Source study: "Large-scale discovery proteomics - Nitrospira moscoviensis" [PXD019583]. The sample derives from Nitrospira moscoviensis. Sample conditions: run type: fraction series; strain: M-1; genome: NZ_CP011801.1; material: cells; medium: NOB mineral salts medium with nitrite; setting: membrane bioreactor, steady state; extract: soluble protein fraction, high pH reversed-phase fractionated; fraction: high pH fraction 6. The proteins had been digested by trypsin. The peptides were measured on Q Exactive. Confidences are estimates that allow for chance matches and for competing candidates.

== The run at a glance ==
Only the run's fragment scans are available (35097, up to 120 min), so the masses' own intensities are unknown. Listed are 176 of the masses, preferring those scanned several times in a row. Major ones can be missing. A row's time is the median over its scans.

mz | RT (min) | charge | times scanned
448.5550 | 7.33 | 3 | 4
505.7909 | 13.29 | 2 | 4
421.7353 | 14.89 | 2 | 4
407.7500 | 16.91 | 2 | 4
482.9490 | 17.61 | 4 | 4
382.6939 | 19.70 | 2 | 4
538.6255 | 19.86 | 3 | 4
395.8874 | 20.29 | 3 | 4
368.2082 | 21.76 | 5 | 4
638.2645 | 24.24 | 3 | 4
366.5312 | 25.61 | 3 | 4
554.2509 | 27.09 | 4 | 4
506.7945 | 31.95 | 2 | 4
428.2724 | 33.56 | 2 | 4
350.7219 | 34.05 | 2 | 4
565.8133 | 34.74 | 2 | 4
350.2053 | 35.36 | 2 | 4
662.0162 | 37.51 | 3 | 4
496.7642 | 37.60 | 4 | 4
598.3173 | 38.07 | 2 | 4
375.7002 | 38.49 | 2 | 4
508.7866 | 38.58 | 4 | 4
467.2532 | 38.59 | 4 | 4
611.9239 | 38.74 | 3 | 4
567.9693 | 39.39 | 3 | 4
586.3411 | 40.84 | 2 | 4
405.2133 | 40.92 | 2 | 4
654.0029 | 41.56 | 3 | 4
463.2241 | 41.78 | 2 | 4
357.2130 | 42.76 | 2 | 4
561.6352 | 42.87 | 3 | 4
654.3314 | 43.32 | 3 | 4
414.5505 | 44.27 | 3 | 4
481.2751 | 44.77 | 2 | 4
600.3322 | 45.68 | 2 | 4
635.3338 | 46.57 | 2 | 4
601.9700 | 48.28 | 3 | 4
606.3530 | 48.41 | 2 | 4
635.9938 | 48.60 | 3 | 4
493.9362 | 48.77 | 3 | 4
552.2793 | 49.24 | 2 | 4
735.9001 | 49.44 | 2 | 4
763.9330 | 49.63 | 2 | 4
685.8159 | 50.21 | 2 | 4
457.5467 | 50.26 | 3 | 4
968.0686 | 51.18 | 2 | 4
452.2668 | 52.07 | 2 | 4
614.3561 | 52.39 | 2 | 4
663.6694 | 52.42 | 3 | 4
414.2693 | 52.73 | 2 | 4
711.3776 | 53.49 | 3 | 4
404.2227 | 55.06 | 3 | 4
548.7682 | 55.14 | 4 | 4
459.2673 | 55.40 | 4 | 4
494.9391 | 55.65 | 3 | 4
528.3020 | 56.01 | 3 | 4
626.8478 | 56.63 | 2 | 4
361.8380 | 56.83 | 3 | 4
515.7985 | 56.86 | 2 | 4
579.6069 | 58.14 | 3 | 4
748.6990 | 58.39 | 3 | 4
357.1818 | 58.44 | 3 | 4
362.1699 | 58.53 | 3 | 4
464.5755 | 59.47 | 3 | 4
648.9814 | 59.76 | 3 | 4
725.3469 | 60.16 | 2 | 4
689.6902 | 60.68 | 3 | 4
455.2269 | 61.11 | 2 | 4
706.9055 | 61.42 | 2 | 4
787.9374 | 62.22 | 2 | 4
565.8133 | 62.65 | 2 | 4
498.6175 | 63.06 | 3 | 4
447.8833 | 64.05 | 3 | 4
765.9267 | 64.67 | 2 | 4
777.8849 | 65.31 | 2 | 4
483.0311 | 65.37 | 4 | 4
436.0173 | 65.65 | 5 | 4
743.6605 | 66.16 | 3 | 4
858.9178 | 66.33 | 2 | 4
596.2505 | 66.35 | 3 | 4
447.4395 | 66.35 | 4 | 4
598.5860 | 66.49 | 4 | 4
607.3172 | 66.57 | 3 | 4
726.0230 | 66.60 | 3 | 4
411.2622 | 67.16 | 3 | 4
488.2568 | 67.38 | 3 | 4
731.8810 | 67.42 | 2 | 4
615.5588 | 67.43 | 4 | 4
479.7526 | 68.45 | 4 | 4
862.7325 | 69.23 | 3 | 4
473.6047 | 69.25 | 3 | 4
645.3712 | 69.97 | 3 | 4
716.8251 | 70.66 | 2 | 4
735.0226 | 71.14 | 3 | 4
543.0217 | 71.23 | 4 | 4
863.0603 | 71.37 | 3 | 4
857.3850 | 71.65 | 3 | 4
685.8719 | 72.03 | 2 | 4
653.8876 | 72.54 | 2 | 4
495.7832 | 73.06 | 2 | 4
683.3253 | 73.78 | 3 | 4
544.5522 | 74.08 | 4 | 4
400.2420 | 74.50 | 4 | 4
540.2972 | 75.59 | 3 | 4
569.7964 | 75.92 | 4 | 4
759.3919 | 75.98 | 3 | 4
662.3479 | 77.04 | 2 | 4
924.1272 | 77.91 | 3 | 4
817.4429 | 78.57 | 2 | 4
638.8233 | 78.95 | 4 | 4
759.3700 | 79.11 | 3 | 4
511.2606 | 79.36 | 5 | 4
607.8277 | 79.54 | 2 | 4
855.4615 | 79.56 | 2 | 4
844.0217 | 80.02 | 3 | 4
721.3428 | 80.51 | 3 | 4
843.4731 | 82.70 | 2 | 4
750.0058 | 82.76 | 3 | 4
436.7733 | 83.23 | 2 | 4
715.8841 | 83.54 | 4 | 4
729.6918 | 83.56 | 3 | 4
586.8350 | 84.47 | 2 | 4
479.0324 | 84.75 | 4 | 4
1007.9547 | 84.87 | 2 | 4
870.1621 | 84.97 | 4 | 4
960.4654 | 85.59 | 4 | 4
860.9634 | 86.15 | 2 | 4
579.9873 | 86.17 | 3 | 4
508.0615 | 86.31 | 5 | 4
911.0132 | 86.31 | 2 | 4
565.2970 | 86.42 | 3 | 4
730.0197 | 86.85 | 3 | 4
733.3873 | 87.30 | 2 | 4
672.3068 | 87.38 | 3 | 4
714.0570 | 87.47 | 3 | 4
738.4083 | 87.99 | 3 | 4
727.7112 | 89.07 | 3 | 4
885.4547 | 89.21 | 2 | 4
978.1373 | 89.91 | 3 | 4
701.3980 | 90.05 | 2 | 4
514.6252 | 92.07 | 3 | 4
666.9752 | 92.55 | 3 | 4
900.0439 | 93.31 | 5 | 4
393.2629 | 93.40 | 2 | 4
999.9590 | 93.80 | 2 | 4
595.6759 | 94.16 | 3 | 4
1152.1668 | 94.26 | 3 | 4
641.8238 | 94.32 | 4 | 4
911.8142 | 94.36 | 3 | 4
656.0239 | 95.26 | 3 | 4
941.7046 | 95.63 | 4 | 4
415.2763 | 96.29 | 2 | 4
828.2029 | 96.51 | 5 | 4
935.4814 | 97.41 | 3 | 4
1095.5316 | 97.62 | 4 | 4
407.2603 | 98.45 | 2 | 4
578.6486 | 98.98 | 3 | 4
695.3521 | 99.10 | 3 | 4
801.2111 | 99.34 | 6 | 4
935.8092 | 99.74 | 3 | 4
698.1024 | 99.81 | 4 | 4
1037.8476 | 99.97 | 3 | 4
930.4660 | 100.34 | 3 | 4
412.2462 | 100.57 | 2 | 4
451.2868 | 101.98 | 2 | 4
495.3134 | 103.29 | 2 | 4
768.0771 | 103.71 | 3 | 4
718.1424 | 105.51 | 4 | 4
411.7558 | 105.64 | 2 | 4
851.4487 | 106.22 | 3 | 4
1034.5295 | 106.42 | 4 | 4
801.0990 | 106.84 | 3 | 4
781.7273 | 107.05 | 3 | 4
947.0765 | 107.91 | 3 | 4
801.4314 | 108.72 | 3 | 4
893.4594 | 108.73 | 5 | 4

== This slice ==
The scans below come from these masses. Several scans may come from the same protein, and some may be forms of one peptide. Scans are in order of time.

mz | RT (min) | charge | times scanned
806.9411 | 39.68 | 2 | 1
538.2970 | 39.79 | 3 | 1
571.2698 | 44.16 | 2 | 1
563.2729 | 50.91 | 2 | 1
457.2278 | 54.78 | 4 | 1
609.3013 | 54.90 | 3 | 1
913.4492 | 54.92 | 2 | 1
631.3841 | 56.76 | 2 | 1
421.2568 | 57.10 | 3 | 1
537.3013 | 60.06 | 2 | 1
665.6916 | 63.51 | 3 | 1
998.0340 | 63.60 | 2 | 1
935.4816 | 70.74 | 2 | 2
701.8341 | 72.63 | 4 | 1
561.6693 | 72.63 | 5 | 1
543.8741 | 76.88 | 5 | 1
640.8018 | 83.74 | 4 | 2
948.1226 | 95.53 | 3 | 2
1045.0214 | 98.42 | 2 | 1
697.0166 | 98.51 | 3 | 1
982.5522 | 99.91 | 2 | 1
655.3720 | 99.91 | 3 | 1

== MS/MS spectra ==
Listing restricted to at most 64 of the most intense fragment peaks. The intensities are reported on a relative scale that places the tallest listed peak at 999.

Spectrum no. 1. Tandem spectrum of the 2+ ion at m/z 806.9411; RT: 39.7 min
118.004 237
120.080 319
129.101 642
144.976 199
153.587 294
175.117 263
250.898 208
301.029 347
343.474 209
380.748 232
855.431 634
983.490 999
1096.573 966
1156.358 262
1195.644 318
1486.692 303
Peak identities: 175.117 [y1], 855.431 [y8], 983.490 [y10], 1096.573 [y11], 1195.644 [y12], 120.080 [Imm-F]
Match: KAAFVLGAGPQTPAER
Certainty: very likely, 90%
Alternatives: none in contention
Protein: Peptidase C14 caspase domain-containing protein (NITMOv2_3180, A0A0K2GFF4)

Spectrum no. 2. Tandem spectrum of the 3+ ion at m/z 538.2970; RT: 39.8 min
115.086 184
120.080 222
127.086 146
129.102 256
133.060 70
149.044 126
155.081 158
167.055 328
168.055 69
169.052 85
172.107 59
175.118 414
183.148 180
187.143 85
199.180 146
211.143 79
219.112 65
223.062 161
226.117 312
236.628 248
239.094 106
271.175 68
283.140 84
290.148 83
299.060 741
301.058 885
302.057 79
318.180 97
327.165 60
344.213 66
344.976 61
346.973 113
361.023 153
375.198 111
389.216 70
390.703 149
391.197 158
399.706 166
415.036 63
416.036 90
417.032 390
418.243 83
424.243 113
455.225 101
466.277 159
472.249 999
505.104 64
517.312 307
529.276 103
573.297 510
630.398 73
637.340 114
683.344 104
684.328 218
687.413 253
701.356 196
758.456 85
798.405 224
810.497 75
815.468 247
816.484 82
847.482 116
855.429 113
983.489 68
The same neutral mass as scan 1, at another charge and at about the same time. The peaks in common include that scan's y1, y8 and y10.
Peak identities: 175.118 [y1], 375.198 [y3], 472.249 [y4], 236.628 [y4^2], 573.297 [y5], 701.356 [y6], 798.405 [y7], 399.706 [y7^2], 855.429 [y8], 983.489 [y10], 271.175 [b3], 418.243 [b4], 517.312 [b5], 630.398 [b6], 687.413 [b7], 344.213 [b7^2], 758.456 [b8], 815.468 [b9], 455.225 [y4-NH3], 683.344 [y6-H2O], 684.328 [y6-NH3], 390.703 [y7-H2O^2], 391.197 [y7-NH3^2], 127.086 [b3-H2O^2], 155.081 [int GP], 219.112 [int AF], 226.117 [int PQ], 283.140 [int GPQ], 290.148 [int AAF], 318.180 [int AFV], 327.165 [int PQT], 389.216 [int AAFV], 120.080 [Imm-F]
Match: KAAFVLGAGPQTPAER
Certainty: near certain, 99%
Alternatives: none in contention
Protein: Peptidase C14 caspase domain-containing protein (NITMOv2_3180, A0A0K2GFF4)

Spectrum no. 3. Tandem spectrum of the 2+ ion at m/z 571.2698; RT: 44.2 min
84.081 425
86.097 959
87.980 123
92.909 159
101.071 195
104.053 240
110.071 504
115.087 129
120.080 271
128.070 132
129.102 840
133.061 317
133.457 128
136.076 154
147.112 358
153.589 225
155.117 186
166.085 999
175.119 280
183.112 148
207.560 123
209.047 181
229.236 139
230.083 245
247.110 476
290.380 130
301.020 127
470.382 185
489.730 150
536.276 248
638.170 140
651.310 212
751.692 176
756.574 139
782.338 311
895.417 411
Peak identities: 147.112 [y1], 536.276 [y6], 651.310 [y7], 782.338 [y8], 895.417 [y9], 247.110 [b2], 129.102 [y1-H2O], 183.112 [b2-CH4SO], 84.081 [Imm-K-NH3], 86.097 [Imm-L/I], 104.053 [Imm-M], 120.080 [Imm-F]
Match: VM(ox)IMDGGAGFK
Certainty: near certain, 99%
Alternatives: none in contention
Protein: Uncharacterized protein (NITMOv2_0181, A0A0K2G6M2)

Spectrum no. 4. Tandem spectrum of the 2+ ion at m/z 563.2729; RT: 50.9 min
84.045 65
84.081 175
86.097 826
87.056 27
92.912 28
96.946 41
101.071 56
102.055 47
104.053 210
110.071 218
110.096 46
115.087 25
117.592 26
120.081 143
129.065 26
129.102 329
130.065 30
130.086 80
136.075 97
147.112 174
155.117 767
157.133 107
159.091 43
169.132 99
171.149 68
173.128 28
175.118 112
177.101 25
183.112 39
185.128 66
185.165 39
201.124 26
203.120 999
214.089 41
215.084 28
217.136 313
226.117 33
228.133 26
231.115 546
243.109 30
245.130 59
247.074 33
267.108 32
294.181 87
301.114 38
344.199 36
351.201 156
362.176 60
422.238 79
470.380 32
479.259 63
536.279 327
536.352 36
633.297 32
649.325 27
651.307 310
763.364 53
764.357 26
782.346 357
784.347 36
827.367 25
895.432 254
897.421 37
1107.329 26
Compared with scan 3, the neutral mass is about 15.99 Da lighter. Shared peaks include that scan's y1, y6, y7, y8 and y9. Shifted by that mass: scan 3's b2 to 231.115.
Peak identities: 147.112 [y1], 294.181 [y2], 351.201 [y3], 422.238 [y4], 479.259 [y5], 536.279 [y6], 651.307 [y7], 782.346 [y8], 895.432 [y9], 231.115 [b2], 344.199 [b3], 129.102 [y1-H2O], 130.086 [y1-NH3], 633.297 [y7-H2O], 203.120 [a2], 101.071 [int GA-CO], 129.065 [int GA], 217.136 [int MI-CO], 243.109 [int GGAG], 245.130 [int MI], 247.074 [int MD], 301.114 [int DGGA], 84.081 [Imm-K-NH3], 86.097 [Imm-L/I], 104.053 [Imm-M], 120.081 [Imm-F]
Match: VMIMDGGAGFK
Certainty: near certain, 99%
Alternatives: none in contention
Protein: Uncharacterized protein (NITMOv2_0181, A0A0K2G6M2)

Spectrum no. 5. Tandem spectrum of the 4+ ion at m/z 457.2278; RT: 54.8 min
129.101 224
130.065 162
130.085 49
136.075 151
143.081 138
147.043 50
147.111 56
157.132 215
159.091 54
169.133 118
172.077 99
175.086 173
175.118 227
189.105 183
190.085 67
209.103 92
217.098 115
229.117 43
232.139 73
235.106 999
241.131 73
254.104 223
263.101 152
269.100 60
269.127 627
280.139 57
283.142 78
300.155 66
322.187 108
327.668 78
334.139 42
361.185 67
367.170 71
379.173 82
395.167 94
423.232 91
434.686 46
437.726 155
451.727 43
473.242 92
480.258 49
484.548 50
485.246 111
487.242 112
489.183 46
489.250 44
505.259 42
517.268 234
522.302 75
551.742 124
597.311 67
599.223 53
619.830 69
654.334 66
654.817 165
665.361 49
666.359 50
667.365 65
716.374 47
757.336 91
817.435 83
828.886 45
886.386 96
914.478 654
Peak identities: 175.118 [y1], 322.187 [y2], 423.232 [y3], 522.302 [y4], 716.374 [y6], 817.435 [y7], 914.478 [y8], 597.311 [y11^2], 654.817 [y12^2], 263.101 [b2], 334.139 [b3], 517.268 [y9-H2O^2], 235.106 [a2], 280.139 [int AAH], 300.155 [int ALD], 395.167 [int DAAH], 485.246 [int HVTF]
Match: DFAALDAAHPTGHVTFR
Certainty: near certain, 99%
Alternatives: none in contention
Protein: Membrane protein insertase YidC (oxaA, A0A0K2G780)

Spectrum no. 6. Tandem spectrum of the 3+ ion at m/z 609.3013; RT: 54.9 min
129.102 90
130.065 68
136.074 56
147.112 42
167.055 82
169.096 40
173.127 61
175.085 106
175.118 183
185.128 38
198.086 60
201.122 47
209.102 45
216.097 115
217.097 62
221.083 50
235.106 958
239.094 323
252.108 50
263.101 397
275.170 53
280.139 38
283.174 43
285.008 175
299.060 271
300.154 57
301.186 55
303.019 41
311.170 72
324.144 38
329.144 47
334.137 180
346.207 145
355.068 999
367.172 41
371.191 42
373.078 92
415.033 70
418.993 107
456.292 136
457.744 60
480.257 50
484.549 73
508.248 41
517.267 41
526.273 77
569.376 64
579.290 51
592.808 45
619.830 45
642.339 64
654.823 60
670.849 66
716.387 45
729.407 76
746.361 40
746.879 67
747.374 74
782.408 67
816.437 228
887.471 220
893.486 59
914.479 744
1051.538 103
Same neutral mass as scan 5, in a different charge state and at about the same time. Shared peaks include that scan's b2, b3, y1, y6, y8 and y12^2.
Peak identities: 175.118 [y1], 716.387 [y6], 914.479 [y8], 457.744 [y8^2], 1051.538 [y9], 526.273 [y9^2], 654.823 [y12^2], 746.879 [y14^2], 782.408 [y15^2], 263.101 [b2], 334.137 [b3], 642.339 [y5-NH3], 517.267 [y9-H2O^2], 235.106 [a2], 280.139 [int AAH], 300.154 [int ALD], 371.191 [int AALD]
Match: DFAALDAAHPTGHVTFR
Certainty: very likely, 90%
Alternatives: none in contention
Protein: Membrane protein insertase YidC (oxaA, A0A0K2G780)

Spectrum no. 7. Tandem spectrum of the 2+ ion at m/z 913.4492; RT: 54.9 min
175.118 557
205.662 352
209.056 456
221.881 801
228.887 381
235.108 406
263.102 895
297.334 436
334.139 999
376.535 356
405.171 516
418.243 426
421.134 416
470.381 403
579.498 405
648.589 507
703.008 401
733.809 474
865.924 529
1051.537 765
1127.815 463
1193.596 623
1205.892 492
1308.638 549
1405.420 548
Same neutral mass as scan 5, in a different charge state and at about the same time. Recurring here: scan 5's b2, b3 and y1.
Peak identities: 175.118 [y1], 1051.537 [y9], 1308.638 [y12], 263.102 [b2], 334.139 [b3], 405.171 [b4], 235.108 [a2]
Match: DFAALDAAHPTGHVTFR
Certainty: very likely, 90%
Alternatives: none in contention
Protein: Membrane protein insertase YidC (oxaA, A0A0K2G780)

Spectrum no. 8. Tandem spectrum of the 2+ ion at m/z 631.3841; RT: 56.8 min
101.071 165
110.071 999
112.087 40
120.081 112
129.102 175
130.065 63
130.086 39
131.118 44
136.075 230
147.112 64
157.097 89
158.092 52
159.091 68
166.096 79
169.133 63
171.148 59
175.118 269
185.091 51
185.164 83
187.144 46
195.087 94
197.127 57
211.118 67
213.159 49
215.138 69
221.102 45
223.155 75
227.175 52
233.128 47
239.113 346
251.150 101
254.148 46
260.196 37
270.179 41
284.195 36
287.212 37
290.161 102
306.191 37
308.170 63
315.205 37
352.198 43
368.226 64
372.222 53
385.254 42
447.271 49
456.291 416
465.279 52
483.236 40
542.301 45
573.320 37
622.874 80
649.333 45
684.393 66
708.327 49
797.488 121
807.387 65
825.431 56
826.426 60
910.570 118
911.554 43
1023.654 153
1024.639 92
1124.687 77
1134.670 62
Peak identities: 175.118 [y1], 385.254 [y3], 456.291 [y4], 684.393 [y6], 797.488 [y7], 910.570 [y8], 1023.654 [y9], 1124.687 [y10], 239.113 [b2], 352.198 [b3], 465.279 [b4], 158.092 [y1-NH3], 368.226 [y3-NH3], 221.102 [b2-H2O], 447.271 [b4-H2O], 211.118 [a2], 622.874 [precursor-NH3^2], 187.144 [int TL-CO], 197.127 [int TL-H2O], 215.138 [int TL], 227.175 [int LL], 110.071 [Imm-H], 112.087 [Imm-R-NH3]
Match: HTLLIIDAPIR
Certainty: near certain, 99%
Alternatives: none in contention
Protein: Peptidase C14 caspase domain-containing protein (NITMOv2_3180, A0A0K2GFF4)

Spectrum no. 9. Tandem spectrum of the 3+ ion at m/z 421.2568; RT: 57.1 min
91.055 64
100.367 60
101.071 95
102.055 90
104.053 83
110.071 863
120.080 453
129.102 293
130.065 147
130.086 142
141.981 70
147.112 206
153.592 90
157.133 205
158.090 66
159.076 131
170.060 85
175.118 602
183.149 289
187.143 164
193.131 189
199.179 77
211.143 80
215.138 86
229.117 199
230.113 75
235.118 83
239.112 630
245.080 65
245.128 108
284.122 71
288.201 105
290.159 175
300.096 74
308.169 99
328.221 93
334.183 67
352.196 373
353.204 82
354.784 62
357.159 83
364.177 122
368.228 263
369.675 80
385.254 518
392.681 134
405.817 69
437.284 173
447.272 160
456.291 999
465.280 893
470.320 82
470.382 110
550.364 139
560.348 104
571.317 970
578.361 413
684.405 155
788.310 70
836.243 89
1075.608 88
Same neutral mass as scan 8, in a different charge state and at about the same time. The peaks in common include that scan's b2, b3, b4, y1, y3, y4 and y6.
Peak identities: 175.118 [y1], 288.201 [y2], 385.254 [y3], 193.131 [y3^2], 456.291 [y4], 571.317 [y5], 684.405 [y6], 239.112 [b2], 352.196 [b3], 465.280 [b4], 578.361 [b5], 158.090 [y1-NH3], 368.228 [y3-NH3], 334.183 [b3-H2O], 447.272 [b4-H2O], 560.348 [b5-H2O], 437.284 [a4], 183.149 [int PI-CO], 187.143 [int TL-CO], 211.143 [int PI], 215.138 [int TL], 229.117 [int ID], 284.122 [int DAP], 328.221 [int TLL], 110.071 [Imm-H]
Match: HTLLIIDAPIR
Certainty: near certain, 99%
Alternatives: none in contention
Protein: Peptidase C14 caspase domain-containing protein (NITMOv2_3180, A0A0K2GFF4)

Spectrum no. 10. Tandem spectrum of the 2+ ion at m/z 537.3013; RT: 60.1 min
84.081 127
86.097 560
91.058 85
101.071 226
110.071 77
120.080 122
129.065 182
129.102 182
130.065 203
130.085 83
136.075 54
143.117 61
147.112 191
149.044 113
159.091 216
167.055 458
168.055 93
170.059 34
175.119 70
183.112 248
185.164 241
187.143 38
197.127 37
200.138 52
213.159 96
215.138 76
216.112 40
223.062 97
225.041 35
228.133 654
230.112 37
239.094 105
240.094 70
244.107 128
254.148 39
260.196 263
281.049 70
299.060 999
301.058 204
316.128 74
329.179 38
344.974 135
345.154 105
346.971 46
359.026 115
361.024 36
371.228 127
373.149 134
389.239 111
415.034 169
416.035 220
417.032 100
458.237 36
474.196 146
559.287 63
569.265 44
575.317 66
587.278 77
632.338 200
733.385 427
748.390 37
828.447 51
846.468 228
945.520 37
Peak identities: 147.112 [y1], 260.196 [y2], 389.239 [y3], 575.317 [y4], 632.338 [y5], 733.385 [y6], 846.468 [y7], 129.065 [b2], 228.133 [b3], 129.102 [y1-H2O], 130.085 [y1-NH3], 371.228 [y3-H2O], 101.071 [a2], 200.138 [a3], 345.154 [int TGW], 373.149 [int GWE], 458.237 [int LTGW], 474.196 [int TGWE], 84.081 [Imm-K-NH3], 86.097 [Imm-L/I], 159.091 [Imm-W]
Match: GAVLTGWELK
Certainty: near certain, 99%
Alternatives: none in contention
Protein: Membrane protein insertase YidC (oxaA, A0A0K2G780)

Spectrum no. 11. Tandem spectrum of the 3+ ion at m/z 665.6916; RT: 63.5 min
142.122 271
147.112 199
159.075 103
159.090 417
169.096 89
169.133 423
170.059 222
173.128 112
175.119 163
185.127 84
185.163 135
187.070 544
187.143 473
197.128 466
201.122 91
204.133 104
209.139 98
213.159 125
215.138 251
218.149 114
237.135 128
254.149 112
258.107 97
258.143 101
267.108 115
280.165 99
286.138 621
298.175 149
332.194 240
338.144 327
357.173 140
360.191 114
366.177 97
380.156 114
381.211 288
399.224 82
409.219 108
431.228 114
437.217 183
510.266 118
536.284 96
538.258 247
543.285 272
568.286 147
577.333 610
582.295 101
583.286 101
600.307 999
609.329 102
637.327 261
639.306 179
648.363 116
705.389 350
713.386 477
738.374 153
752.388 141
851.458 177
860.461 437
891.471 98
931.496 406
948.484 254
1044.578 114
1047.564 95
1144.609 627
Peak identities: 147.112 [y1], 218.149 [y2], 381.211 [y3], 577.333 [y5], 648.363 [y6], 705.389 [y7], 891.471 [y8], 948.484 [y9], 1144.609 [y11], 215.138 [b2], 752.388 [b7], 851.458 [b8], 201.122 [y2-NH3], 197.128 [b2-H2O], 298.175 [b3-H2O], 187.143 [a2], 254.149 [int PVG], 338.144 [int AEH], 360.191 [int PVY], 366.177 [int EHV], 431.228 [int APVY], 568.286 [int PVGWGA], 159.090 [Imm-W]
Match: ITTVAEHVPVGWGAPVYAK
Certainty: near certain, 99%
Alternatives: none in contention
Protein: Chorismate synthase (aroC, A0A0K2GA01)

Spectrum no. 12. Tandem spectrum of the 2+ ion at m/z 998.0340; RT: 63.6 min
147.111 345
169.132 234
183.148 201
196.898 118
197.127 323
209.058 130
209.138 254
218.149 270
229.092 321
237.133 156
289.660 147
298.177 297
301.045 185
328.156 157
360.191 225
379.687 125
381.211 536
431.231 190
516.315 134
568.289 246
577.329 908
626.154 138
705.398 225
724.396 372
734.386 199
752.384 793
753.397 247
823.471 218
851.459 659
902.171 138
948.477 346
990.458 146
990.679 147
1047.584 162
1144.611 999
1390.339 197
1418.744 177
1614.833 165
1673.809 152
The same neutral mass as scan 11, at another charge and at about the same time. Shared peaks include scan 11's b8, y1, y2, y3, y5, y7, y9 and y11.
Peak identities: 147.111 [y1], 218.149 [y2], 381.211 [y3], 577.329 [y5], 705.398 [y7], 948.477 [y9], 1144.611 [y11], 752.384 [b7], 851.459 [b8], 1047.584 [b10], 1418.744 [b14], 1614.833 [b16], 197.127 [b2-H2O], 298.177 [b3-H2O], 734.386 [b7-H2O], 724.396 [a7], 209.138 [int HV-CO], 237.133 [int HV], 360.191 [int PVY], 568.289 [int PVGWGA]
Match: ITTVAEHVPVGWGAPVYAK
Certainty: very likely, 90%
Alternatives: none in contention
Protein: Chorismate synthase (aroC, A0A0K2GA01)

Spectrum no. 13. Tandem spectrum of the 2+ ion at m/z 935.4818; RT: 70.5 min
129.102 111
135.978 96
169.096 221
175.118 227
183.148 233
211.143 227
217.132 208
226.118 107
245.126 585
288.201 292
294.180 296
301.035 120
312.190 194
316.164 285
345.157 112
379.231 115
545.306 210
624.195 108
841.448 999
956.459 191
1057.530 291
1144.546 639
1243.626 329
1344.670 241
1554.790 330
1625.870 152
Peak identities: 175.118 [y1], 288.201 [y2], 545.306 [y4], 841.448 [y8], 1057.530 [y10], 1144.546 [y11], 1243.626 [y12], 1344.670 [y13], 1554.790 [y15], 1625.870 [y16], 245.126 [b2], 316.164 [b3], 217.132 [a2], 169.096 [int PA], 183.148 [int PL-CO], 211.143 [int PL], 226.118 [int GPA], 294.180 [int PLT-H2O], 312.190 [int PLT], 379.231 [int PAPL]
Match: FPAPLTVSTDGPAAQELR
Certainty: near certain, 99%
Alternatives: none in contention
Protein: Membrane protein insertase YidC (oxaA, A0A0K2G780)

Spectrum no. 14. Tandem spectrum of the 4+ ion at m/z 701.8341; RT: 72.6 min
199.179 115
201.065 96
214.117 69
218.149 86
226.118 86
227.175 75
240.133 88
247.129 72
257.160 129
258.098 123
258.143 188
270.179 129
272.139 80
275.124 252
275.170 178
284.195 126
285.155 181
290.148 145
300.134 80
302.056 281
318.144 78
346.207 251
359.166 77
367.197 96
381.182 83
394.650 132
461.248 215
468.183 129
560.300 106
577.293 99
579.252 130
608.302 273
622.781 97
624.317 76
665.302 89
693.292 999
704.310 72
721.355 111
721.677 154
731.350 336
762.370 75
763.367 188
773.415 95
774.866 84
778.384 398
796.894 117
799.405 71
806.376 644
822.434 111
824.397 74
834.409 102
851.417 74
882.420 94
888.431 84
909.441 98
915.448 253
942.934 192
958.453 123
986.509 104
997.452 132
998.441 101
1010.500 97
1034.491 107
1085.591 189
Peak identities: 275.170 [y2], 461.248 [y3], 624.317 [y4], 888.431 [y6], 942.934 [y15^2], 359.166 [b3], 579.252 [b5], 693.292 [b6], 806.376 [b7], 1034.491 [b9], 796.894 [b14^2], 958.453 [b17^2], 257.160 [y2-H2O], 258.143 [y2-NH3], 665.302 [a6], 778.384 [a7], 285.155 [int GNL]
Match: SRDYGNLIDTFRPGHADYTYWQK via the M+1 peak
Certainty: near certain, 99%
Alternatives: none in contention
Protein: Chorismate synthase (aroC, A0A0K2GA01)

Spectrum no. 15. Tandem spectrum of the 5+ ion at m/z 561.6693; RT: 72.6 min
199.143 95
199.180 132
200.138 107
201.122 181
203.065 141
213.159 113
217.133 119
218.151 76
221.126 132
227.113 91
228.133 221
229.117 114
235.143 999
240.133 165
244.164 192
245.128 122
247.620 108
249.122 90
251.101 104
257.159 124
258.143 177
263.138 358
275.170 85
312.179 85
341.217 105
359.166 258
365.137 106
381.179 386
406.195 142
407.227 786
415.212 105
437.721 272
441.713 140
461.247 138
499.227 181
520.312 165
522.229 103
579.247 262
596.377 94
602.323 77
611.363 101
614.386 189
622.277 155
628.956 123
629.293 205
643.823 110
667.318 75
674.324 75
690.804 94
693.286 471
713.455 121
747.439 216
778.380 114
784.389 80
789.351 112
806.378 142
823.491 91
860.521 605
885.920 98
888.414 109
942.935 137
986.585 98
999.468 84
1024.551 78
Peak identities: 275.170 [y2], 461.247 [y3], 888.414 [y6], 942.935 [y15^2], 628.956 [y15^3], 999.468 [y16^2], 359.166 [b3], 522.229 [b4], 579.247 [b5], 693.286 [b6], 806.378 [b7], 257.159 [y2-H2O], 258.143 [y2-NH3], 227.113 [b2-NH3], 789.351 [b7-NH3], 778.380 [a7], 341.217 [int NLI], 629.293 [y15^3 13C]
Match: SRDYGNLIDTFRPGHADYTYWQK via the M+1 peak
Certainty: very likely, 90%
Alternatives: none in contention
Protein: Chorismate synthase (aroC, A0A0K2GA01)

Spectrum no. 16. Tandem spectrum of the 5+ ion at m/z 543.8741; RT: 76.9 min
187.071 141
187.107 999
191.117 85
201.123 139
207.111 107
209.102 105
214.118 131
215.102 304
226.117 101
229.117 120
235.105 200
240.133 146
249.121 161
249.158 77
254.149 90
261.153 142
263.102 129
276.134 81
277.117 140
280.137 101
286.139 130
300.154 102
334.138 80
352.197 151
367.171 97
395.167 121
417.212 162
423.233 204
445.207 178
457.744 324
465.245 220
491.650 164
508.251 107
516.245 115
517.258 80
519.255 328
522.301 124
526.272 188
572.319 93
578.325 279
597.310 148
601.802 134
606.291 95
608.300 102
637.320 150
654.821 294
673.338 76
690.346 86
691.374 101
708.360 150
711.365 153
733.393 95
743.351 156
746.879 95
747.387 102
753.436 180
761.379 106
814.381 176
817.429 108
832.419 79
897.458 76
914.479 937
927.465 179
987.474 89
Against scan 5, this peptide measures about 889.45 Da heavier. Shared peaks include that scan's y3, y4, y7, y8, y11^2 and y12^2.
Peak identities: 423.233 [y3], 522.301 [y4], 817.429 [y7], 914.479 [y8], 457.744 [y8^2], 526.272 [y9^2], 597.310 [y11^2], 654.821 [y12^2], 711.365 [y13^2], 746.879 [y14^2], 187.071 [b2], 300.154 [b3], 897.458 [y8-NH3], 445.207 [b4-H2O], 516.245 [b5-H2O], 987.474 [b9-H2O], 280.137 [int AAH], 334.138 [int DFA], 395.167 [int DAAH]
Match: EGLYAVEKDFAALDAAHPTGHVTFR
Certainty: very likely, 90%
Alternatives: none in contention
Protein: Membrane protein insertase YidC (oxaA, A0A0K2G780)
Likely co-fragmented peptide: DVAAAFQLAHELGC(cam)K (3+, m/z 543.94): 215.102 [b2], 286.139 [b3], 606.291 [y5], 743.351 [y6], 814.381 [y7], 927.465 [y8]

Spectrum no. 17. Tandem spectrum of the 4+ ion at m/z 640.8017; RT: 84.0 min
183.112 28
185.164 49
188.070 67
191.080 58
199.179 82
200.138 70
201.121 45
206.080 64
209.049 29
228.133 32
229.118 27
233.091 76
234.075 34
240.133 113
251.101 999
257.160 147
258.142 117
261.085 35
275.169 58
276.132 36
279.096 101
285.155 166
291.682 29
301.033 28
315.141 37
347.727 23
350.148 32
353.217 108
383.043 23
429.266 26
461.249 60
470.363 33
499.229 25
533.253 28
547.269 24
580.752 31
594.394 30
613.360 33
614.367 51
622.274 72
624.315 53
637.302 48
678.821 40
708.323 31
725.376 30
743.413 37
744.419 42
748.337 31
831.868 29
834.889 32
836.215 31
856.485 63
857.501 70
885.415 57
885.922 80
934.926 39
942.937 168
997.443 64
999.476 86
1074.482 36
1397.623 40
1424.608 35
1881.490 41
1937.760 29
Peak identities: 275.169 [y2], 461.249 [y3], 624.315 [y4], 725.376 [y5], 1074.482 [y8], 834.889 [y13^2], 885.415 [y14^2], 942.937 [y15^2], 999.476 [y16^2], 279.096 [b2], 257.160 [y2-H2O], 258.142 [y2-NH3], 708.323 [y5-NH3], 261.085 [b2-H2O], 251.101 [a2], 200.138 [int NL-CO], 201.121 [int ID-CO], 228.133 [int NL], 229.118 [int ID], 285.155 [int GNL], 315.141 [int WQ], 350.148 [int YW], 885.922 [y14^2 13C]
Match: DYGNLIDTFRPGHADYTYWQK
Certainty: near certain, 99%
Alternatives: none in contention
Protein: Chorismate synthase (aroC, A0A0K2GA01)

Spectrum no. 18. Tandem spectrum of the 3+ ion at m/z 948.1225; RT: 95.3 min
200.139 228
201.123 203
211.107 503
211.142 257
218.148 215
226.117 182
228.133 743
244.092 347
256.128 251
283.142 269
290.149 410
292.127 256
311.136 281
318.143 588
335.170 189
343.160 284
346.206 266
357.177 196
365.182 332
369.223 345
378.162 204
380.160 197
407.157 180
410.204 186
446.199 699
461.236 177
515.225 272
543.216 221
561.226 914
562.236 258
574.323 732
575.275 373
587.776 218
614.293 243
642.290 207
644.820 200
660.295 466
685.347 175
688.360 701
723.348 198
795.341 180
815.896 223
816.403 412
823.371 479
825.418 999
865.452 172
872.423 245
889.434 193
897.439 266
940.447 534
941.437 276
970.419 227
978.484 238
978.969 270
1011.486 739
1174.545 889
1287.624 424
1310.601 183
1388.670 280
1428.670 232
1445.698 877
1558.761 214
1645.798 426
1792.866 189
Peak identities: 218.148 [y2], 346.206 [y3], 461.236 [y4], 575.275 [y5], 688.360 [y6], 825.418 [y7], 940.447 [y8], 1011.486 [y9], 1174.545 [y10], 587.776 [y10^2], 1287.624 [y11], 1388.670 [y12], 1445.698 [y13], 723.348 [y13^2], 1558.761 [y14], 1645.798 [y15], 1792.866 [y16], 978.484 [y17^2], 228.133 [b2], 201.123 [y2-NH3], 1428.670 [y13-NH3], 211.107 [b2-NH3], 365.182 [b4-NH3], 200.139 [a2], 244.092 [int QD], 283.142 [int YF-CO], 292.127 [int YQ], 311.136 [int YF], 318.143 [int PGY], 343.160 [int QDV], 378.162 [int DVY], 407.157 [int YQD], 410.204 [int VYF], 446.199 [int PGYQ], 561.226 [int PGYQD], 660.295 [int PGYQDV]
Match: LNPGYQDVYFSLGTLYADHLNDQAK
Certainty: near certain, 99%
Alternatives: none in contention
Protein: Peptidase C14 caspase domain-containing protein (NITMOv2_3180, A0A0K2GFF4)

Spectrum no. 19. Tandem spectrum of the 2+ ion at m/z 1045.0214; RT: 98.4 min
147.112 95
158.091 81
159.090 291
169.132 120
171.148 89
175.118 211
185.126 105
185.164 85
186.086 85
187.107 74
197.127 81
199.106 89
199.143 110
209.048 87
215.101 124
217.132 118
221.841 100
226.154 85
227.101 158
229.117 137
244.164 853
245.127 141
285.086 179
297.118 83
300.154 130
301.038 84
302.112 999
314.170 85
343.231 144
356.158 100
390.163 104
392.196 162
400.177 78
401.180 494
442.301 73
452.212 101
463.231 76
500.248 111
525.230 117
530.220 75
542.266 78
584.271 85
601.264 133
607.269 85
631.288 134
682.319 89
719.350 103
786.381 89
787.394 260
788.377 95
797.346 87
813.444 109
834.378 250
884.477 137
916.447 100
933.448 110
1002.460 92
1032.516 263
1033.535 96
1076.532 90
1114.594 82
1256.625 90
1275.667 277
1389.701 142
Peak identities: 147.112 [y1], 244.164 [y2], 343.231 [y3], 442.301 [y4], 813.444 [y8], 884.477 [y9], 1275.667 [y12], 1389.701 [y13], 302.112 [b2], 401.180 [b3], 500.248 [b4], 226.154 [y2-H2O], 682.319 [b6-H2O], 797.346 [b7-NH3], 158.091 [int AN-CO], 169.132 [int VP-CO], 171.148 [int VV-CO], 186.086 [int AN], 187.107 [int DV-CO], 197.127 [int VP], 199.143 [int VV], 215.101 [int DV], 217.132 [int PF-CO], 229.117 [int VE], 245.127 [int PF], 300.154 [int VEA], 314.170 [int DVV], 392.196 [int PFF], 463.231 [int PFFA], 159.090 [Imm-W]
Match: WDVVEANPFFAANADVVPK
Certainty: near certain, 99%
Alternatives: none in contention
Protein: Chorismate synthase (aroC, A0A0K2GA01)

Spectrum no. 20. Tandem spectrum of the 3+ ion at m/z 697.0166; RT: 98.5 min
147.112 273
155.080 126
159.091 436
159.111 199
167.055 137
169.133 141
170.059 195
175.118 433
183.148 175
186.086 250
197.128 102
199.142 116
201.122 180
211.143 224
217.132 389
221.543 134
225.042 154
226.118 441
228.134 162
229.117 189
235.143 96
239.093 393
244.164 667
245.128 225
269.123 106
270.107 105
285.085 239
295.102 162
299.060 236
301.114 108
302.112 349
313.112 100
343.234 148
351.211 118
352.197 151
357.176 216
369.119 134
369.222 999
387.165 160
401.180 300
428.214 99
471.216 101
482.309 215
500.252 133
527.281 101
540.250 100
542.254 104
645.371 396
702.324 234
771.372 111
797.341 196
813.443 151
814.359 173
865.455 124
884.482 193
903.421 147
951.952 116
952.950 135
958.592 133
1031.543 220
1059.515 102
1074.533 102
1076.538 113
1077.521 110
The same neutral mass as scan 19, in a different charge state and at about the same time. Recurring here: scan 19's b2, b3, b4, y1, y2, y3, y8 and y9.
Peak identities: 147.112 [y1], 244.164 [y2], 343.234 [y3], 813.443 [y8], 884.482 [y9], 1031.543 [y10], 302.112 [b2], 401.180 [b3], 500.252 [b4], 814.359 [b7], 797.341 [b7-NH3], 301.114 [int NAD], 159.091 [Imm-W]
Match: WDVVEANPFFAANADVVPK
Certainty: near certain, 99%
Alternatives: none in contention
Protein: Chorismate synthase (aroC, A0A0K2GA01)

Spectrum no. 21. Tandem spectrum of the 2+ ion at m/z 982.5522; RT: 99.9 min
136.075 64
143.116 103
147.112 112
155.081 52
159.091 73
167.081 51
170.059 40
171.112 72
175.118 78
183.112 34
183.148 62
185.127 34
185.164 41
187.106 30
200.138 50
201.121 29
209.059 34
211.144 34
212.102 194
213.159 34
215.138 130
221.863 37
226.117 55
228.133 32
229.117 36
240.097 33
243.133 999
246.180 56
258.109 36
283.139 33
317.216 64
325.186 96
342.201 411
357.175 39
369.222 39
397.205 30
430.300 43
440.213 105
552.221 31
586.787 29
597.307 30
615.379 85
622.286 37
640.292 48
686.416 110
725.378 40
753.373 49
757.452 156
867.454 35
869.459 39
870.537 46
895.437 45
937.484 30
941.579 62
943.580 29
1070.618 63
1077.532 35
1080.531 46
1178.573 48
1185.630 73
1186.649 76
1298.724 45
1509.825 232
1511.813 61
Peak identities: 147.112 [y1], 246.180 [y2], 317.216 [y3], 430.300 [y4], 615.379 [y6], 686.416 [y7], 757.452 [y8], 870.537 [y9], 941.579 [y10], 1070.618 [y11], 1185.630 [y12], 1298.724 [y13], 1509.825 [y15], 243.133 [b2], 342.201 [b3], 1077.532 [b10-NH3], 215.138 [a2], 143.116 [int AV-CO], 171.112 [int AV], 183.148 [int LP-CO], 185.127 [int AL], 185.164 [int VL-CO], 200.138 [int NL-CO], 201.121 [int EV-CO], 211.144 [int LP], 212.102 [int PN], 213.159 [int VL], 228.133 [int NL], 229.117 [int EV], 325.186 [int LPN], 440.213 [int PNLD], 640.292 [int PNLDEA]
Match: LEVLPNLDEALAAGQLAVK
Certainty: near certain, 99%
Alternatives: none in contention
Protein: Peptidase C14 caspase domain-containing protein (NITMOv2_3180, A0A0K2GFF4)

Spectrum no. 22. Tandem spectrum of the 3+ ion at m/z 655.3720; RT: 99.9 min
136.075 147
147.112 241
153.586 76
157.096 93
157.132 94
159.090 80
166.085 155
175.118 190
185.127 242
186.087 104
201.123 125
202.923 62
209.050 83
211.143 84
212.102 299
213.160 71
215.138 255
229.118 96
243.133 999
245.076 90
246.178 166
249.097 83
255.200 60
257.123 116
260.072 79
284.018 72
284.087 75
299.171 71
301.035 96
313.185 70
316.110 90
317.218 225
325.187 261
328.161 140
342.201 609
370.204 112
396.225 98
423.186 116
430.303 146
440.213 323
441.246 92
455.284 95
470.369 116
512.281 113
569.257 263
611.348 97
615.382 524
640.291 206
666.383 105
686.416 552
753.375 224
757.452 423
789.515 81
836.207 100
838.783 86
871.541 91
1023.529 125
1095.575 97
Same neutral mass as scan 21, in a different charge state and at about the same time. Recurring here: scan 21's b3, y1, y2, y3, y4, y6, y7 and y8.
Peak identities: 147.112 [y1], 246.178 [y2], 317.218 [y3], 430.303 [y4], 615.382 [y6], 686.416 [y7], 757.452 [y8], 243.133 [b2], 342.201 [b3], 455.284 [b4], 666.383 [b6], 1023.529 [b9], 215.138 [a2], 157.132 [int AL-CO], 185.127 [int AL], 186.087 [int GQ], 201.123 [int EV-CO], 211.143 [int LP], 212.102 [int PN], 213.160 [int VL], 229.118 [int EV], 245.076 [int DE], 257.123 [int AGQ], 299.171 [int GQL], 313.185 [int QLA], 316.110 [int DEA], 325.187 [int LPN], 328.161 [int AAGQ], 370.204 [int AGQL], 440.213 [int PNLD], 569.257 [int PNLDE], 640.291 [int PNLDEA]
Match: LEVLPNLDEALAAGQLAVK
Certainty: near certain, 99%
Alternatives: none in contention
Protein: Peptidase C14 caspase domain-containing protein (NITMOv2_3180, A0A0K2GFF4)

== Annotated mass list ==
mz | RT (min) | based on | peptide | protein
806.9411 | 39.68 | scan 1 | KAAFVLGAGPQTPAER | Peptidase C14 caspase domain-containing protein (A0A0K2GFF4)
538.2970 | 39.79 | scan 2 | KAAFVLGAGPQTPAER | Peptidase C14 caspase domain-containing protein (A0A0K2GFF4)
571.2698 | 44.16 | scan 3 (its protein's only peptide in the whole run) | VM(ox)IMDGGAGFK | Uncharacterized protein (A0A0K2G6M2) (rests on one peptide)
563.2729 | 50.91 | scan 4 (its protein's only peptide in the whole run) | VMIMDGGAGFK | Uncharacterized protein (A0A0K2G6M2) (rests on one peptide)
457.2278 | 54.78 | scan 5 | DFAALDAAHPTGHVTFR | oxaA
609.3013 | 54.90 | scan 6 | DFAALDAAHPTGHVTFR | oxaA
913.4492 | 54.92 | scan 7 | DFAALDAAHPTGHVTFR | oxaA
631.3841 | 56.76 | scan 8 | HTLLIIDAPIR | Peptidase C14 caspase domain-containing protein (A0A0K2GFF4)
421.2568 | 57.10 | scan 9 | HTLLIIDAPIR | Peptidase C14 caspase domain-containing protein (A0A0K2GFF4)
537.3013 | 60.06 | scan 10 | GAVLTGWELK | oxaA
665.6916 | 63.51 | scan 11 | ITTVAEHVPVGWGAPVYAK | aroC
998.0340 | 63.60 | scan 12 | ITTVAEHVPVGWGAPVYAK | aroC
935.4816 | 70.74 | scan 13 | FPAPLTVSTDGPAAQELR | oxaA
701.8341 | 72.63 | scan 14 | SRDYGNLIDTFRPGHADYTYWQK via the M+1 peak | aroC
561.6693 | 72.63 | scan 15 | SRDYGNLIDTFRPGHADYTYWQK via the M+1 peak | aroC
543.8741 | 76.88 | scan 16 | EGLYAVEKDFAALDAAHPTGHVTFR | oxaA
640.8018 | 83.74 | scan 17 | DYGNLIDTFRPGHADYTYWQK | aroC
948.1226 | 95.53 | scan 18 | LNPGYQDVYFSLGTLYADHLNDQAK | Peptidase C14 caspase domain-containing protein (A0A0K2GFF4)
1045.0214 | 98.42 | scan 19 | WDVVEANPFFAANADVVPK | aroC
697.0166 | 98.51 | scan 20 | WDVVEANPFFAANADVVPK | aroC
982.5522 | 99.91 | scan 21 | LEVLPNLDEALAAGQLAVK | Peptidase C14 caspase domain-containing protein (A0A0K2GFF4)
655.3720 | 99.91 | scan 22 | LEVLPNLDEALAAGQLAVK | Peptidase C14 caspase domain-containing protein (A0A0K2GFF4)

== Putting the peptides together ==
- Scans 1, 2, 8, 9, 18, 21 and 22: 4 peptides of Peptidase C14 caspase domain-containing protein (NITMOv2_3180, A0A0K2GFF4). These scans cover residues 163-173, 282-297, 347-365 and 400-424 of its 457 residues.
- Scans 5, 6, 7, 10, 13 and 16: 4 peptides of Membrane protein insertase YidC (oxaA, A0A0K2G780). These scans cover residues 106-115 and 136-178 of its 563 residues.
- Scans 11, 12, 14, 15, 17, 19 and 20: 4 peptides of Chorismate synthase (aroC, A0A0K2GA01). These scans cover residues 92-114, 170-188 and 207-225 of its 386 residues.